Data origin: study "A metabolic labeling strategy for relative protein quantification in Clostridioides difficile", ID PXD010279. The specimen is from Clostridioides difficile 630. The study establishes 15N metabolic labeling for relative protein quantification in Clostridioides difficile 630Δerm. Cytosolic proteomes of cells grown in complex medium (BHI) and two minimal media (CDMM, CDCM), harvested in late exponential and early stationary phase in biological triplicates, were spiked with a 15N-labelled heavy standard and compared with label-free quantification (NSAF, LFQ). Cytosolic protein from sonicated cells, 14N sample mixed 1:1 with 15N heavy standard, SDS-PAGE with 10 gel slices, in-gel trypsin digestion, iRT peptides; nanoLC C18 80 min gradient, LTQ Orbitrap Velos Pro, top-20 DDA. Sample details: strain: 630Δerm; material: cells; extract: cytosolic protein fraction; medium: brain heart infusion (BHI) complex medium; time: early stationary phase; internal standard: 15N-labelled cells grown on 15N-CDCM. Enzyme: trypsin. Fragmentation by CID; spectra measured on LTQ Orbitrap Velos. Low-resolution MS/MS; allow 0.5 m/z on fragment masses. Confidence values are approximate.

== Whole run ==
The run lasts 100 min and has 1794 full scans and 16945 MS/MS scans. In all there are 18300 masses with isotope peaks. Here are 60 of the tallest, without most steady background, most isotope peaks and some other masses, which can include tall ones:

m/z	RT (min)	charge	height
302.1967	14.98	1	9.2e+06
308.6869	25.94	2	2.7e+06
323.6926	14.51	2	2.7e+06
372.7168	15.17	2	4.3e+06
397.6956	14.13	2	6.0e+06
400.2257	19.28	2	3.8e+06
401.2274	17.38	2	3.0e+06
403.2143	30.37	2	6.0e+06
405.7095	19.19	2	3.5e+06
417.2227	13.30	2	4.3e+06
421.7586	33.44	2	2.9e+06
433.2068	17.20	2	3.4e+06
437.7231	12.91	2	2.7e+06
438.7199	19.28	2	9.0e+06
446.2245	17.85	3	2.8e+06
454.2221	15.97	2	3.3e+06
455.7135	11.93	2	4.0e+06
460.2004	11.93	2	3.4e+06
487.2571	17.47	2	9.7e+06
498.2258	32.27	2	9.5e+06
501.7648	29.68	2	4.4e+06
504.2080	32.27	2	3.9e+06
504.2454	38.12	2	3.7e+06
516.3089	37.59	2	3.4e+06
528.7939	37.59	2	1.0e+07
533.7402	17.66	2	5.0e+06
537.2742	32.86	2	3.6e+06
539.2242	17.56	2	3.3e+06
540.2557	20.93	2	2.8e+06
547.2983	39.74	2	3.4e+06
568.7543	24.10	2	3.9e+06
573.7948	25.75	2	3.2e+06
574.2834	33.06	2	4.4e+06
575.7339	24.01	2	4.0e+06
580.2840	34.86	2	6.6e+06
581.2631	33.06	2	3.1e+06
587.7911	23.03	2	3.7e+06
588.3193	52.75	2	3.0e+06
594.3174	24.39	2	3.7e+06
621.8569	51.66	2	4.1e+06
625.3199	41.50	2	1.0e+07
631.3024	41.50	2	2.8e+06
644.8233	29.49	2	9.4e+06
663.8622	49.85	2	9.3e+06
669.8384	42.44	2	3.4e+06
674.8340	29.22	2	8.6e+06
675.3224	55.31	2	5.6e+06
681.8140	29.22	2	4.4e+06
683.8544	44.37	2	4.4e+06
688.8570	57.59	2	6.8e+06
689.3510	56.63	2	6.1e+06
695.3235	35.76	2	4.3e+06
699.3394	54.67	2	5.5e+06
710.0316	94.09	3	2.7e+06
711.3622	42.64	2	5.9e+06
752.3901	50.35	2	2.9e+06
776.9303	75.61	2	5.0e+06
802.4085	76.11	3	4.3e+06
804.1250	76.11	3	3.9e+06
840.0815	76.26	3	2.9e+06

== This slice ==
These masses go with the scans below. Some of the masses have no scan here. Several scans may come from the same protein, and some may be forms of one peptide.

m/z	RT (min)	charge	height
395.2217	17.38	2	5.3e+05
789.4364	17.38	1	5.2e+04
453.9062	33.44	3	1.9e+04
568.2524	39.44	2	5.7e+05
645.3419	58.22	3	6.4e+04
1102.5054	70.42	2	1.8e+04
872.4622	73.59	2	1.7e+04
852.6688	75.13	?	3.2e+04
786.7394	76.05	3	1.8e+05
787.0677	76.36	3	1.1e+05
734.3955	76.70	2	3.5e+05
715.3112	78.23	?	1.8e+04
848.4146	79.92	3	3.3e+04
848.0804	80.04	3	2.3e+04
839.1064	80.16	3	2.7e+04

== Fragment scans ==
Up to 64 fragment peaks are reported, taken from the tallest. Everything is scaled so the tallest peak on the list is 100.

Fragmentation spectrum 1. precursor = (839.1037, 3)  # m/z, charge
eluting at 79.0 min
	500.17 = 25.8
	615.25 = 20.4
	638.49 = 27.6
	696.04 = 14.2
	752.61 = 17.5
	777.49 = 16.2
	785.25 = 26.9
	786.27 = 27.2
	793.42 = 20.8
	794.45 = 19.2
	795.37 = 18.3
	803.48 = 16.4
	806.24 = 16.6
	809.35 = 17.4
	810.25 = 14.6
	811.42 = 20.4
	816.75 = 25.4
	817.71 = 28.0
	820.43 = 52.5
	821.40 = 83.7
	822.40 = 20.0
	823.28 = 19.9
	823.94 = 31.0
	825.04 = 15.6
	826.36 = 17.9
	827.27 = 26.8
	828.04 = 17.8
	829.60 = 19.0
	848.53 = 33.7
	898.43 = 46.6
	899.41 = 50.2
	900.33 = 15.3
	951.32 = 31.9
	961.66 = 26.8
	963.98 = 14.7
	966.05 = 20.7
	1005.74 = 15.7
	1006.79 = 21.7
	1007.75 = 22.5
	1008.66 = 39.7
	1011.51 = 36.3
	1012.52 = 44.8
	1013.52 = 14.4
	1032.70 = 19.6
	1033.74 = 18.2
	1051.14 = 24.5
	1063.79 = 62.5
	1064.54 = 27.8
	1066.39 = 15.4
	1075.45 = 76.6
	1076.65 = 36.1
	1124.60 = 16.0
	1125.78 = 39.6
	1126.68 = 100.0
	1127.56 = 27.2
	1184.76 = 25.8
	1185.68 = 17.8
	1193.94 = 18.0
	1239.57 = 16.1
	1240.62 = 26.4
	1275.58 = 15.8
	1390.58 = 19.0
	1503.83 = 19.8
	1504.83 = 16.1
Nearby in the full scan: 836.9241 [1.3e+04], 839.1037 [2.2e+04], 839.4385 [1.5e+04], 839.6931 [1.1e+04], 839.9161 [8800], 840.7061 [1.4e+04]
Explained peaks:
848.53: y7
961.66: y8 +I
1075.45: y9 +N
1275.58: y11 +SI
638.49: y11++
1390.58: y12 +D
696.04: y12++
1503.83: y13 +L
752.61: y13++
809.35: y14++ +I
951.32: y17++ +GNI
1008.66: y18++ +N[+0.9840]
1066.39: y19++ +D
500.17: b4
615.25: b5 +N[+0.9840]
786.27: b7 +GN
899.41: b8 +I
1012.52: b9 +I
1125.78: b10 +L
1240.62: b11 +D
1006.79: b18++
1063.79: b19++ +D
900.33: b8 isotope
1013.52: b9 isotope
1504.83: y13 isotope
Best match: RLDDN[+0.9840]GNIILDSINISKEDLEK 70%; RLDDNGNIILDSINISKEDLEK at M+1 10%; RLDDNGN[+0.9840]IILDSINISKEDLEK 10%
Protein: Glutamine--fructose-6-phosphate aminotransferase [isomerizing] (glmS, Q18CK9)

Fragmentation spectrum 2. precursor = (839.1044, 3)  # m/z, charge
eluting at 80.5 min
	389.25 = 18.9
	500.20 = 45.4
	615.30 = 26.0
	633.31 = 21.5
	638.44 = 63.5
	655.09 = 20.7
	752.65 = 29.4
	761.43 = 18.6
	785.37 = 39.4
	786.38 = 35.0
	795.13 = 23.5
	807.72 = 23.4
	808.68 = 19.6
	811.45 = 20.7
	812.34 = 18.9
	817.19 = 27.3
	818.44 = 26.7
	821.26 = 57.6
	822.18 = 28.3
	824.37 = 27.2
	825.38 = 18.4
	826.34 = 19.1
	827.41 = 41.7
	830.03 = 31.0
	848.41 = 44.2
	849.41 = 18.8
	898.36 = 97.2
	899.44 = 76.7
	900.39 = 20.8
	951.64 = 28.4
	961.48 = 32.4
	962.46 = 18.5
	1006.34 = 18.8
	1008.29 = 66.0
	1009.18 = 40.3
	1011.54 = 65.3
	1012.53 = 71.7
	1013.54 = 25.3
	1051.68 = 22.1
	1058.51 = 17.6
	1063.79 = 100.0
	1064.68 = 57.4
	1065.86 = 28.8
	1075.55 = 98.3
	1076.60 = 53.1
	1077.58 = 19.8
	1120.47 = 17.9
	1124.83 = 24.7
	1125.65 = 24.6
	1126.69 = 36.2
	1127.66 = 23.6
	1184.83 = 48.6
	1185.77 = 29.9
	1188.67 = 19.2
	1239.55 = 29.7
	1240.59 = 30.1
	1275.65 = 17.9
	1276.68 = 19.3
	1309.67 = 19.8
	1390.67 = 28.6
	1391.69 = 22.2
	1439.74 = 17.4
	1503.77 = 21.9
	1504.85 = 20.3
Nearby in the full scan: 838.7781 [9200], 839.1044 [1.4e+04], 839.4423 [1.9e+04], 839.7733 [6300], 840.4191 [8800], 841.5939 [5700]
Explained peaks:
389.25: y3 +LEK
633.31: y5 +ED
761.43: y6 +K
848.41: y7 +S
961.48: y8 +I
1075.55: y9 +N
1188.67: y10 +I
1275.65: y11 +S
638.44: y11++
1390.67: y12 +D
1503.77: y13 +L
752.65: y13++
1008.29: y18++
500.20: b4
1012.53: b9
1240.59: b11 +LD
1063.79: b19++
1120.47: b20++ +L
1184.83: b21++ +E
1058.51: y9-NH3
1309.67: b12-H2O
615.30: b5 or y5-H2O
849.41: y7 isotope
962.46: y8 isotope
1013.54: b9 isotope
1076.60: y9 isotope
1391.69: y12 isotope
1504.85: y13 isotope
Best match: RLDDN[+0.9840]GNIILDSINISKEDLEK 50%; RLDDNGN[+0.9840]IILDSINISKEDLEK 35%; something else 15%
Protein: Glutamine--fructose-6-phosphate aminotransferase [isomerizing] (glmS, Q18CK9)

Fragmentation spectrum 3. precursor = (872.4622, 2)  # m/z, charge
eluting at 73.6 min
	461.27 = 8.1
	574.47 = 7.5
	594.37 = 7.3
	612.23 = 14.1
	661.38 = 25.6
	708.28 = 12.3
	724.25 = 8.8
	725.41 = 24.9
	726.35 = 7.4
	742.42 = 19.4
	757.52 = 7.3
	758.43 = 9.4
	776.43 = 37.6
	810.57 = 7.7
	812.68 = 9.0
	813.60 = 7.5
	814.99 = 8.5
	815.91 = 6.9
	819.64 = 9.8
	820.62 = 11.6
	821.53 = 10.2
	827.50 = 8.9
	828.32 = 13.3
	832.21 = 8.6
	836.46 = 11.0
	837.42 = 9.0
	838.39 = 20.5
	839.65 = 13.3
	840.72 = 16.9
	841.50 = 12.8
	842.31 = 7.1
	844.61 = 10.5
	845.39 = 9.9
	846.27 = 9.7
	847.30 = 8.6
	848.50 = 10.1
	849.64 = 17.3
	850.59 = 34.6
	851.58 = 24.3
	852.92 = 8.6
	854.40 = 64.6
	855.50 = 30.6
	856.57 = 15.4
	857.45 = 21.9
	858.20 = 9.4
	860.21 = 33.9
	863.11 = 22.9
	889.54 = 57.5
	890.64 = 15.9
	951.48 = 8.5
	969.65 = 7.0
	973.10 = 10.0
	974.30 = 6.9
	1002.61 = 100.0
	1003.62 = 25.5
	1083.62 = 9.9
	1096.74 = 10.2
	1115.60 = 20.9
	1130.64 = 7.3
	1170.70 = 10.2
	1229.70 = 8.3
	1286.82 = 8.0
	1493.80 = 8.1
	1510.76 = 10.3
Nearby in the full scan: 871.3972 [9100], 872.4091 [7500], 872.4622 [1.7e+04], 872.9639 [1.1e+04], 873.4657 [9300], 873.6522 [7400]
Explained peaks:
461.27: y4
574.47: y5 +I
661.38: y6 +S
776.43: y7 +D
889.54: y8 +L
1002.61: y9 +I
1115.60: y10 +I
1229.70: y11 +N
1286.82: y12 +G
742.42: b7
1083.62: b10 +ILD
1170.70: b11 +S
1510.76: b14 +INI
612.23: b6-NH3
725.41: b7-NH3
838.39: b8-NH3
951.48: b9-NH3
1493.80: b14-NH3
827.50: a8
758.43: y7-H2O or y14++
726.35: b7-NH3 isotope
890.64: y8 isotope
1003.62: y9 isotope
Best match: LDDNGNIILDSINISK 99%
Protein: Glutamine--fructose-6-phosphate aminotransferase [isomerizing] (glmS, Q18CK9)

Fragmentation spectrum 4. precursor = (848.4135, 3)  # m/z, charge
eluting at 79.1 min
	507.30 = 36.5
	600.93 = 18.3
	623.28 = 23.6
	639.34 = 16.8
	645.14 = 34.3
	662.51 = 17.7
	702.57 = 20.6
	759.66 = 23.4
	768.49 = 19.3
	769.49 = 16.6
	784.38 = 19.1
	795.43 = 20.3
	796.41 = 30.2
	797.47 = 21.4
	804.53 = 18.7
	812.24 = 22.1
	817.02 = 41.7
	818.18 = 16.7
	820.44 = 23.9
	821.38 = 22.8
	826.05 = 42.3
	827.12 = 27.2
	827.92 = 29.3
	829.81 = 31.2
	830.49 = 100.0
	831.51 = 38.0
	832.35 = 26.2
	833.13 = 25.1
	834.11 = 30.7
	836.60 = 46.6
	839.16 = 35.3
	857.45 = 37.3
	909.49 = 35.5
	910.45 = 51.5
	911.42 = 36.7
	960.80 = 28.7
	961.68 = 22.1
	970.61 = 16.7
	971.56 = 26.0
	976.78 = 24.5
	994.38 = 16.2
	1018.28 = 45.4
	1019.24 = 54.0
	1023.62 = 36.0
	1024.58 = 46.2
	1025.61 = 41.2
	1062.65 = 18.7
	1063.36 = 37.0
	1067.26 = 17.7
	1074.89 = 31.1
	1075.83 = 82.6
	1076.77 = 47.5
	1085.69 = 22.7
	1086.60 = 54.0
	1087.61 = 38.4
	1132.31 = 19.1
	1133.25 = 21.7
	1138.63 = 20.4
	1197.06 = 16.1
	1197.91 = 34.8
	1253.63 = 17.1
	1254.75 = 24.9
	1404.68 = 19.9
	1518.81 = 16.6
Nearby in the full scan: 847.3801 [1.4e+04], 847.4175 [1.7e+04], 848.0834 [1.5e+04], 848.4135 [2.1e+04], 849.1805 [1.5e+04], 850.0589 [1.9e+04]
Explained peaks:
702.57: y6
645.14: b6
970.61: a9
Best match: DKATDNKKPEQTPEEEKPTDNK at M+1 35%; something else 65%

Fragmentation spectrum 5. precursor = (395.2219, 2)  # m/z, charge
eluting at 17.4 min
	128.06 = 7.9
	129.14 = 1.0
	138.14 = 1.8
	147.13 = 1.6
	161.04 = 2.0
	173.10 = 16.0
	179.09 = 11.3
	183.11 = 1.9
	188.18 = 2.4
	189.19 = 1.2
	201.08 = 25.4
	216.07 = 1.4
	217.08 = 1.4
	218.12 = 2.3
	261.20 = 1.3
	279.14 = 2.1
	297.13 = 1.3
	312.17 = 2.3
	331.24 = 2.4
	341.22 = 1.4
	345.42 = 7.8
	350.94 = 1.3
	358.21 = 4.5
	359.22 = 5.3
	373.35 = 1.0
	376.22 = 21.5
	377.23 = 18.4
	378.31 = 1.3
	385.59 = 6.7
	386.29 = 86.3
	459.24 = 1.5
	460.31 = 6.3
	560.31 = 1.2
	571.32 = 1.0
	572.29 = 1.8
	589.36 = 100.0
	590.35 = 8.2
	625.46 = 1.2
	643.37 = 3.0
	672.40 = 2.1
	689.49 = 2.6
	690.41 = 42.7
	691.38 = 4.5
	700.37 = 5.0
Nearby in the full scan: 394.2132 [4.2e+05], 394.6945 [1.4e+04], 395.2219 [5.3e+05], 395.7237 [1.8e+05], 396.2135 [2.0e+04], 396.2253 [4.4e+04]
Explained peaks:
218.12: y2 +AK
331.24: y3 +I
460.31: y4 +E
589.36: y5 +E
690.41: y6 +T
201.08: b2 +VT
459.24: b4 +EE
643.37: b6 +IA
672.40: y6-H2O
312.17: b3-H2O
173.10: a2
386.29: parent-H2O++
590.35: y5 isotope
691.38: y6 isotope
Best match: VTEEIAK 99%
Protein: Oxidative stress glutamate synthase (CD630_08280, Q18A21)

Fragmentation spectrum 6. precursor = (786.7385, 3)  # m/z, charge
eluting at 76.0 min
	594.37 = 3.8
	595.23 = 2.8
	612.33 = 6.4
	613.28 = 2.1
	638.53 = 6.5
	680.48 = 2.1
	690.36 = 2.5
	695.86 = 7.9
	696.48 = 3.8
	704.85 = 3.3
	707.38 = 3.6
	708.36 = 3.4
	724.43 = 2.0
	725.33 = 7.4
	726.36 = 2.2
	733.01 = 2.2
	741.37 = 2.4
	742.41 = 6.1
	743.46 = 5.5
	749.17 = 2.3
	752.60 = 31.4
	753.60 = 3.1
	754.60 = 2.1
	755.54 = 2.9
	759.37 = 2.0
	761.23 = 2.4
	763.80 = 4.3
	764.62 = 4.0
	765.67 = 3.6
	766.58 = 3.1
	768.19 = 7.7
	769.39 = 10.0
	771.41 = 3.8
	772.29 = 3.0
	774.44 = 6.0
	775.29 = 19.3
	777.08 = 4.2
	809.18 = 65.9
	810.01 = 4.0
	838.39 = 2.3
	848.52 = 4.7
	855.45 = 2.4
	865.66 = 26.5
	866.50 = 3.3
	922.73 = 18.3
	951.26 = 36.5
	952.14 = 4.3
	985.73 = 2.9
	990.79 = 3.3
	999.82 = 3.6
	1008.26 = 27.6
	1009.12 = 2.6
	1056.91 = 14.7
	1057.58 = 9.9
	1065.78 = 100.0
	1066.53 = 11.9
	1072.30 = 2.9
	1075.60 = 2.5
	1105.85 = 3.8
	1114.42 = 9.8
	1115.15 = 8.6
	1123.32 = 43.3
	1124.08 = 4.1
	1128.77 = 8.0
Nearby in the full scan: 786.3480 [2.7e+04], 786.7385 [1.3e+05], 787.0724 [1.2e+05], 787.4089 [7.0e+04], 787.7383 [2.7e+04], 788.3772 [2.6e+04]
Explained peaks:
848.52: y7
1075.60: y9 +NI
752.60: y13++
809.18: y14++ +I
865.66: y15++ +I
922.73: y16++ +N
951.26: y17++ +G
1008.26: y18++ +N
1065.78: y19++ +D
1123.32: y20++ +D
742.41: b7
855.45: b8 +I
1057.58: y9-H2O
1056.91: y19-H2O++ or y19-NH3++
1114.42: y20-H2O++ or y20-NH3++
Best match: LDDNGNIILDSINISKEDLEK 99%
Protein: Glutamine--fructose-6-phosphate aminotransferase [isomerizing] (glmS, Q18CK9)

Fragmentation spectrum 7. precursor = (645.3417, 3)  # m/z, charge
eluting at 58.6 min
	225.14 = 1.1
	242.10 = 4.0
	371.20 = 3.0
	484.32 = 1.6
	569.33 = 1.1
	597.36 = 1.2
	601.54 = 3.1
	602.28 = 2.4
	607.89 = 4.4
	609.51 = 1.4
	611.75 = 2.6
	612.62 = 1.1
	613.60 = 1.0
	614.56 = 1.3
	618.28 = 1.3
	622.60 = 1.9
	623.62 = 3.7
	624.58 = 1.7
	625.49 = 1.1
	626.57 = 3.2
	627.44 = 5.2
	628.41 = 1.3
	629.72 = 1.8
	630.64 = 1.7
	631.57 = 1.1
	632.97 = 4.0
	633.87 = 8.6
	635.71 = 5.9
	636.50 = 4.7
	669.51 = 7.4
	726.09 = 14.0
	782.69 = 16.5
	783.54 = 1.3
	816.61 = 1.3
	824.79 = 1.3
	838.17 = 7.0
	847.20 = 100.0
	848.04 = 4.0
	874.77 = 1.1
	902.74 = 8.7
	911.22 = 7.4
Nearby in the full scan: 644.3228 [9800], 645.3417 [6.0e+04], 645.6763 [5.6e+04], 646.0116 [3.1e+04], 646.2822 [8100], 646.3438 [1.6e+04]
Explained peaks:
611.75: y10++
726.09: y12++ +LD
782.69: y13++ +I
847.20: y14++ +E
911.22: y15++ +Q
607.89: y15+++
242.10: b2 +IQ
371.20: b3 +E
838.17: y14-H2O++
Best match: IQEILDNEEYIKEVAK 90%
Protein: Glutamine--fructose-6-phosphate aminotransferase [isomerizing] (glmS, Q18CK9)

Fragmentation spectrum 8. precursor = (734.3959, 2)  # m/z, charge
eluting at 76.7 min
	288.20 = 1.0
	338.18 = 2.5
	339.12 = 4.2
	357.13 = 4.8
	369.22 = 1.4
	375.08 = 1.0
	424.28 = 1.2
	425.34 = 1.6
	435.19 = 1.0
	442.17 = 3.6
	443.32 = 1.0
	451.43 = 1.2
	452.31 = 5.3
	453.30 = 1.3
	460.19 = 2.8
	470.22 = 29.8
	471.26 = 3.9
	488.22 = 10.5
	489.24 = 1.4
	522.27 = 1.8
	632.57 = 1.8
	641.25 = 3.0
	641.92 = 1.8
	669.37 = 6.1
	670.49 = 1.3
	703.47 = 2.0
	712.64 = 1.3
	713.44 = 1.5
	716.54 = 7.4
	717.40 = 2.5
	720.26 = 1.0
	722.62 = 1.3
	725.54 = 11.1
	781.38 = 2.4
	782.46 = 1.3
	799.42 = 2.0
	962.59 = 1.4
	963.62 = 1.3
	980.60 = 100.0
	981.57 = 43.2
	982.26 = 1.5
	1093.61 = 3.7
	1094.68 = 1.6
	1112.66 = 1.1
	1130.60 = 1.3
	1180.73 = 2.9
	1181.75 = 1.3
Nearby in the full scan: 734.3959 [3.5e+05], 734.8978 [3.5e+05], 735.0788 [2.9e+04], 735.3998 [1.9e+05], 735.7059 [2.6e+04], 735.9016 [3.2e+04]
Explained peaks:
338.18: y2 +YR
669.37: y5 +FAL
442.17: y7++ +TI
980.60: y8 +P
1093.61: y9 +I
1180.73: y10 +S
641.25: y11++ +T
488.22: b5
799.42: b8 +PTI
357.13: b4-H2O
470.22: b5-H2O
781.38: b8-H2O
460.19: a5
725.54: parent-H2O++
471.26: b5-H2O isotope
489.24: b5 isotope
670.49: y5 isotope
981.57: y8 isotope
1094.68: y9 isotope
1181.75: y10 isotope
Best match: DATSIPTIFALYR 99%
Protein: Oxidative stress glutamate synthase (CD630_08280, Q18A21)

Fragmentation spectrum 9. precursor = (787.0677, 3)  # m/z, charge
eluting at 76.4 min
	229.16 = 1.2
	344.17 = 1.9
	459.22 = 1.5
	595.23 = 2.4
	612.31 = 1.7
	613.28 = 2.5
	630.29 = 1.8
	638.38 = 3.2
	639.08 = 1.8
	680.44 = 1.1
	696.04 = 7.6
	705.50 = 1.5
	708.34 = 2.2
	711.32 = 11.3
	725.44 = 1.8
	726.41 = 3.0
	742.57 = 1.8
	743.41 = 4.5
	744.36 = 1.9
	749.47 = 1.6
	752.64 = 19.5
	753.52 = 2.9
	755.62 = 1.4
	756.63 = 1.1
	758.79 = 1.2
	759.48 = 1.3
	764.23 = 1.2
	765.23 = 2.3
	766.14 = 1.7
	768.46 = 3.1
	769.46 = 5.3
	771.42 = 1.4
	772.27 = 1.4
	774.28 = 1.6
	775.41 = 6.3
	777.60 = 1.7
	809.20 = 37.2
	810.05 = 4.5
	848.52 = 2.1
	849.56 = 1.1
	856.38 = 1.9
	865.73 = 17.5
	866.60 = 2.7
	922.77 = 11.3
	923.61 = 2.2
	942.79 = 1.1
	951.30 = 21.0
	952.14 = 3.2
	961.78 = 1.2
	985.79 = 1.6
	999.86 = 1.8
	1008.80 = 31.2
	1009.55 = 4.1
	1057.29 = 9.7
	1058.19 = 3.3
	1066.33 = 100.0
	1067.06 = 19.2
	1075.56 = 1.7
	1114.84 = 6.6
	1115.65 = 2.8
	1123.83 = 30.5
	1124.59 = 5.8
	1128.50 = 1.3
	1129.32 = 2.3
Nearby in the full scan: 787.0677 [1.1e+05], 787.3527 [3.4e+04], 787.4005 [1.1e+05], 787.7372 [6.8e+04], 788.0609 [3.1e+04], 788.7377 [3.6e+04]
Against scan 6, this peptide measures about 0.99 Da heavier. Shared peaks include that scan's y7, y13++, y14++, y15++, y16++ and y17++.
Explained peaks:
848.52: y7
638.38: y11++
696.04: y12++ +D
752.64: y13++ +L
809.20: y14++ +I
865.73: y15++ +I
922.77: y16++ +N
951.30: y17++ +G
1008.80: y18++ +N[+0.9840]
1066.33: y19++ +D
711.32: y19+++
1123.83: y20++ +D
1057.29: y19-H2O++
613.28: b6-NH3
726.41: b7-NH3
849.56: y7 isotope
Best match: LDDN[+0.9840]GNIILDSINISKEDLEK 90%; LDDNGN[+0.9840]IILDSINISKEDLEK 5%
Protein: Glutamine--fructose-6-phosphate aminotransferase [isomerizing] (glmS, Q18CK9)

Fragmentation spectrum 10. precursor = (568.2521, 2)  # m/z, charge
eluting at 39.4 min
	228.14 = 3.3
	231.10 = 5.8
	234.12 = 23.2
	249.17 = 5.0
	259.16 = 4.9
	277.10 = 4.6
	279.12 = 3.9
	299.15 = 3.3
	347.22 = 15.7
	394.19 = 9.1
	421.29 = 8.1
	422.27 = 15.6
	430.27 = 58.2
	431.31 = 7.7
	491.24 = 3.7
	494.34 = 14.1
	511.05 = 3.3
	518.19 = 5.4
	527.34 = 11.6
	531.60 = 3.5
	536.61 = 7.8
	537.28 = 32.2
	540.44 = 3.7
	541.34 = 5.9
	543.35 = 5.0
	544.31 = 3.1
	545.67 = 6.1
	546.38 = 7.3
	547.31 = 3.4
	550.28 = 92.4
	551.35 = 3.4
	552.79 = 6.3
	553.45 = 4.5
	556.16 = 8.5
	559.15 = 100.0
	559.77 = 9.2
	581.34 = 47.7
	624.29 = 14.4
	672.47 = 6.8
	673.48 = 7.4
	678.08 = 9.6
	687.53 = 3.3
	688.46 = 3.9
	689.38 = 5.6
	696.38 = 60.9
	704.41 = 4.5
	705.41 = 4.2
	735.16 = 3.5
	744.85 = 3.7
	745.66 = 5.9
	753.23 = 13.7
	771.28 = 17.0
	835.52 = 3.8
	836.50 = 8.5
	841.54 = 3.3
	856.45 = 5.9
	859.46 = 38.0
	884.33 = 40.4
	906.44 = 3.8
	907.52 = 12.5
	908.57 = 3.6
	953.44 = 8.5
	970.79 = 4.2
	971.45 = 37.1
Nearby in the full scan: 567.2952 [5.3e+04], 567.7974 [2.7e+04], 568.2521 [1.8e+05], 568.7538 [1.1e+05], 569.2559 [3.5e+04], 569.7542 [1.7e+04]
Explained peaks:
234.12: y2 +SK
347.22: y3 +I
494.34: y4 +M[+15.9949]
581.34: y5 +S
696.38: y6 +D
859.46: y7 +Y
430.27: y7++
277.10: b2 +EF
421.29: y7-H2O++
259.16: b2-H2O
422.27: b3-H2O
537.28: b4-H2O
624.29: b5-H2O
771.28: b6-H2O
884.33: b7-H2O
971.45: b8-H2O
249.17: a2
559.15: parent-H2O++
Best match: EFYDSM[+15.9949]ISK 99%
Protein: Glutamine--fructose-6-phosphate aminotransferase [isomerizing] (glmS, Q18CK9)

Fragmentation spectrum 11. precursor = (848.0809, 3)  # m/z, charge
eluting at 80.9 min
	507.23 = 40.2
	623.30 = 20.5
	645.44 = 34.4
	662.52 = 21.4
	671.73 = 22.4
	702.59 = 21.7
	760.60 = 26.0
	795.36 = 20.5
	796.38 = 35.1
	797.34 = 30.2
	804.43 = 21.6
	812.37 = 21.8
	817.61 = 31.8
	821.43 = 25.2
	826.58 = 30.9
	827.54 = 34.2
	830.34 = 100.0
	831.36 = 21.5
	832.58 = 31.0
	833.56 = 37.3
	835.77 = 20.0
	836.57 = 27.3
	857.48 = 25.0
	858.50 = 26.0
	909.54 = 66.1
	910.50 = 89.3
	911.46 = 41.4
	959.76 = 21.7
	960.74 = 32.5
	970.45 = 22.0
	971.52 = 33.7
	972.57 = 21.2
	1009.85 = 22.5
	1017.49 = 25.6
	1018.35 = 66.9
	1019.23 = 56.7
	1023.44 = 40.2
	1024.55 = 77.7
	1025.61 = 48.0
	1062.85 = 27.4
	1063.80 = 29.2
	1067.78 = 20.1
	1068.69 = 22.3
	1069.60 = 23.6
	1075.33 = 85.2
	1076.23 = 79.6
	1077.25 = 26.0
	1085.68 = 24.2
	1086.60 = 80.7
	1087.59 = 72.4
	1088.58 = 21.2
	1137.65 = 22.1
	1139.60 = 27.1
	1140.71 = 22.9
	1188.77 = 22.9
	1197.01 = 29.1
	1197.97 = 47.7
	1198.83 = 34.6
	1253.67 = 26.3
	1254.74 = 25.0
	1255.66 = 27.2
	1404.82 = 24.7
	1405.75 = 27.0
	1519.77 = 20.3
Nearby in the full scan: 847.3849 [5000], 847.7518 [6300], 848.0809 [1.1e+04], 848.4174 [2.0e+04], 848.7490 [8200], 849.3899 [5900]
Explained peaks:
702.59: y6
960.74: y8 +EE
821.43: y14++
671.73: y17+++ +NKK
645.44: b6
1255.66: b11
Best match: DKATDNKKPEQTPEEEKPTDNK 40%; M[+15.9949]NELGMLVDVSHISDGGFYEIAK at M+1 15%; MNELGM[+15.9949]LVDVSHISDGGFYEIAK at M+1 10%; something else 35%

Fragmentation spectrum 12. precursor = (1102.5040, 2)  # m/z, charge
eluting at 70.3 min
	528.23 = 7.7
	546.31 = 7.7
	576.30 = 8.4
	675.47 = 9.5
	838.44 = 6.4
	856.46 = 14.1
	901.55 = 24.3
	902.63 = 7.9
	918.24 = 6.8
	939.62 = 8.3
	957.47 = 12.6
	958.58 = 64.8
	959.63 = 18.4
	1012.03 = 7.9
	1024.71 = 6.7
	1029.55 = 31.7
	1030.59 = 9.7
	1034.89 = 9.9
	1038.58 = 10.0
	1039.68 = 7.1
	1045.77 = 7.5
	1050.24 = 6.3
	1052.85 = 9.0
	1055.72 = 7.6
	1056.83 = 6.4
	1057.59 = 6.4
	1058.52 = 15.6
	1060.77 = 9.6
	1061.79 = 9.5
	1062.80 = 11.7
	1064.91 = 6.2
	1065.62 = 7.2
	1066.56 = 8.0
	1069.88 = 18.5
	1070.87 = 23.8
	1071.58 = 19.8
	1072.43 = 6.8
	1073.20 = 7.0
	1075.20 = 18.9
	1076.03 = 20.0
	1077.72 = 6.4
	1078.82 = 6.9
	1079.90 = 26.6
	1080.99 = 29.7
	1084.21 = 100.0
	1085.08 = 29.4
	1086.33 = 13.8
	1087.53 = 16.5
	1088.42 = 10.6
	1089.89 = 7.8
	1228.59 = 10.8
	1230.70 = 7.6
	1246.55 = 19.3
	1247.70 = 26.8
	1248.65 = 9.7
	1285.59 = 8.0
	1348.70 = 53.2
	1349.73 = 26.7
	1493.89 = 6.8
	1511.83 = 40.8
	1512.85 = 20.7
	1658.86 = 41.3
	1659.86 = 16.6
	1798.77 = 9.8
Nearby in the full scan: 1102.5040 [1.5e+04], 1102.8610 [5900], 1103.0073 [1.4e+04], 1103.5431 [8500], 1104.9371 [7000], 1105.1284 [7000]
Explained peaks:
576.30: y6
675.47: y7 +V
901.55: y9 +PE
958.58: y10 +G
1029.55: y11 +A
1247.70: y12 +W[+31.9898]
1348.70: y13 +T
1511.83: y14 +Y
1658.86: y15 +F
546.31: b5
856.46: b7 +FY
957.47: b8 +T
1246.55: b10 +W[+31.9898]A
1798.77: b16
1230.70: y12-NH3
1493.89: y14-H2O
528.23: b5-H2O
838.44: b7-H2O
1228.59: b10-H2O
1285.59: b11-H2O
902.63: y9 isotope
959.63: y10 isotope
1030.59: y11 isotope
1248.65: y12 isotope
1349.73: y13 isotope
1512.85: y14 isotope
1659.86: y15 isotope
Best match: ESDDVFYTW[+31.9898]AGPEVAVASTK 90%
Protein: Glutamine--fructose-6-phosphate aminotransferase [isomerizing] (glmS, Q18CK9)

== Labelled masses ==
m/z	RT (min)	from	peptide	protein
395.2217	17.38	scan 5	VTEEIAK	Oxidative stress glutamate synthase (Q18A21)
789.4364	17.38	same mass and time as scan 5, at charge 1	VTEEIAK	Oxidative stress glutamate synthase (Q18A21)
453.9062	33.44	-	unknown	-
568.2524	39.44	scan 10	EFYDSM[+15.9949]ISK	glmS
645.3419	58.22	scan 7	IQEILDNEEYIKEVAK	glmS
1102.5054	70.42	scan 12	ESDDVFYTW[+31.9898]AGPEVAVASTK	glmS
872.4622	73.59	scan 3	LDDNGNIILDSINISK	glmS
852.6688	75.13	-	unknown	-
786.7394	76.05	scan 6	LDDNGNIILDSINISKEDLEK	glmS
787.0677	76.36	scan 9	LDDN[+0.9840]GNIILDSINISKEDLEK (site uncertain)	glmS
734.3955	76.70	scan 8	DATSIPTIFALYR	Oxidative stress glutamate synthase (Q18A21)
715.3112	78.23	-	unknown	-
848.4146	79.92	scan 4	DKATDNKKPEQTPEEEKPTDNK at M+1 (only a guess)	-
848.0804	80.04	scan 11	DKATDNKKPEQTPEEEKPTDNK (only a guess)	-
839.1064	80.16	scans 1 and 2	RLDDN[+0.9840]GNIILDSINISKEDLEK (modification uncertain)	glmS

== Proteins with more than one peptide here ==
- Scans 1, 2, 3, 6, 7, 9, 10 and 12: 6 peptides of Glutamine--fructose-6-phosphate aminotransferase [isomerizing] (glmS, Q18CK9). These scans cover residues 272-293, 385-404, 430-438 and 446-461 of its 610 residues.
- Scans 5 and 8: 2 peptides of Oxidative stress glutamate synthase (CD630_08280, Q18A21). These scans cover residues 248-254 and 337-349 of its 480 residues.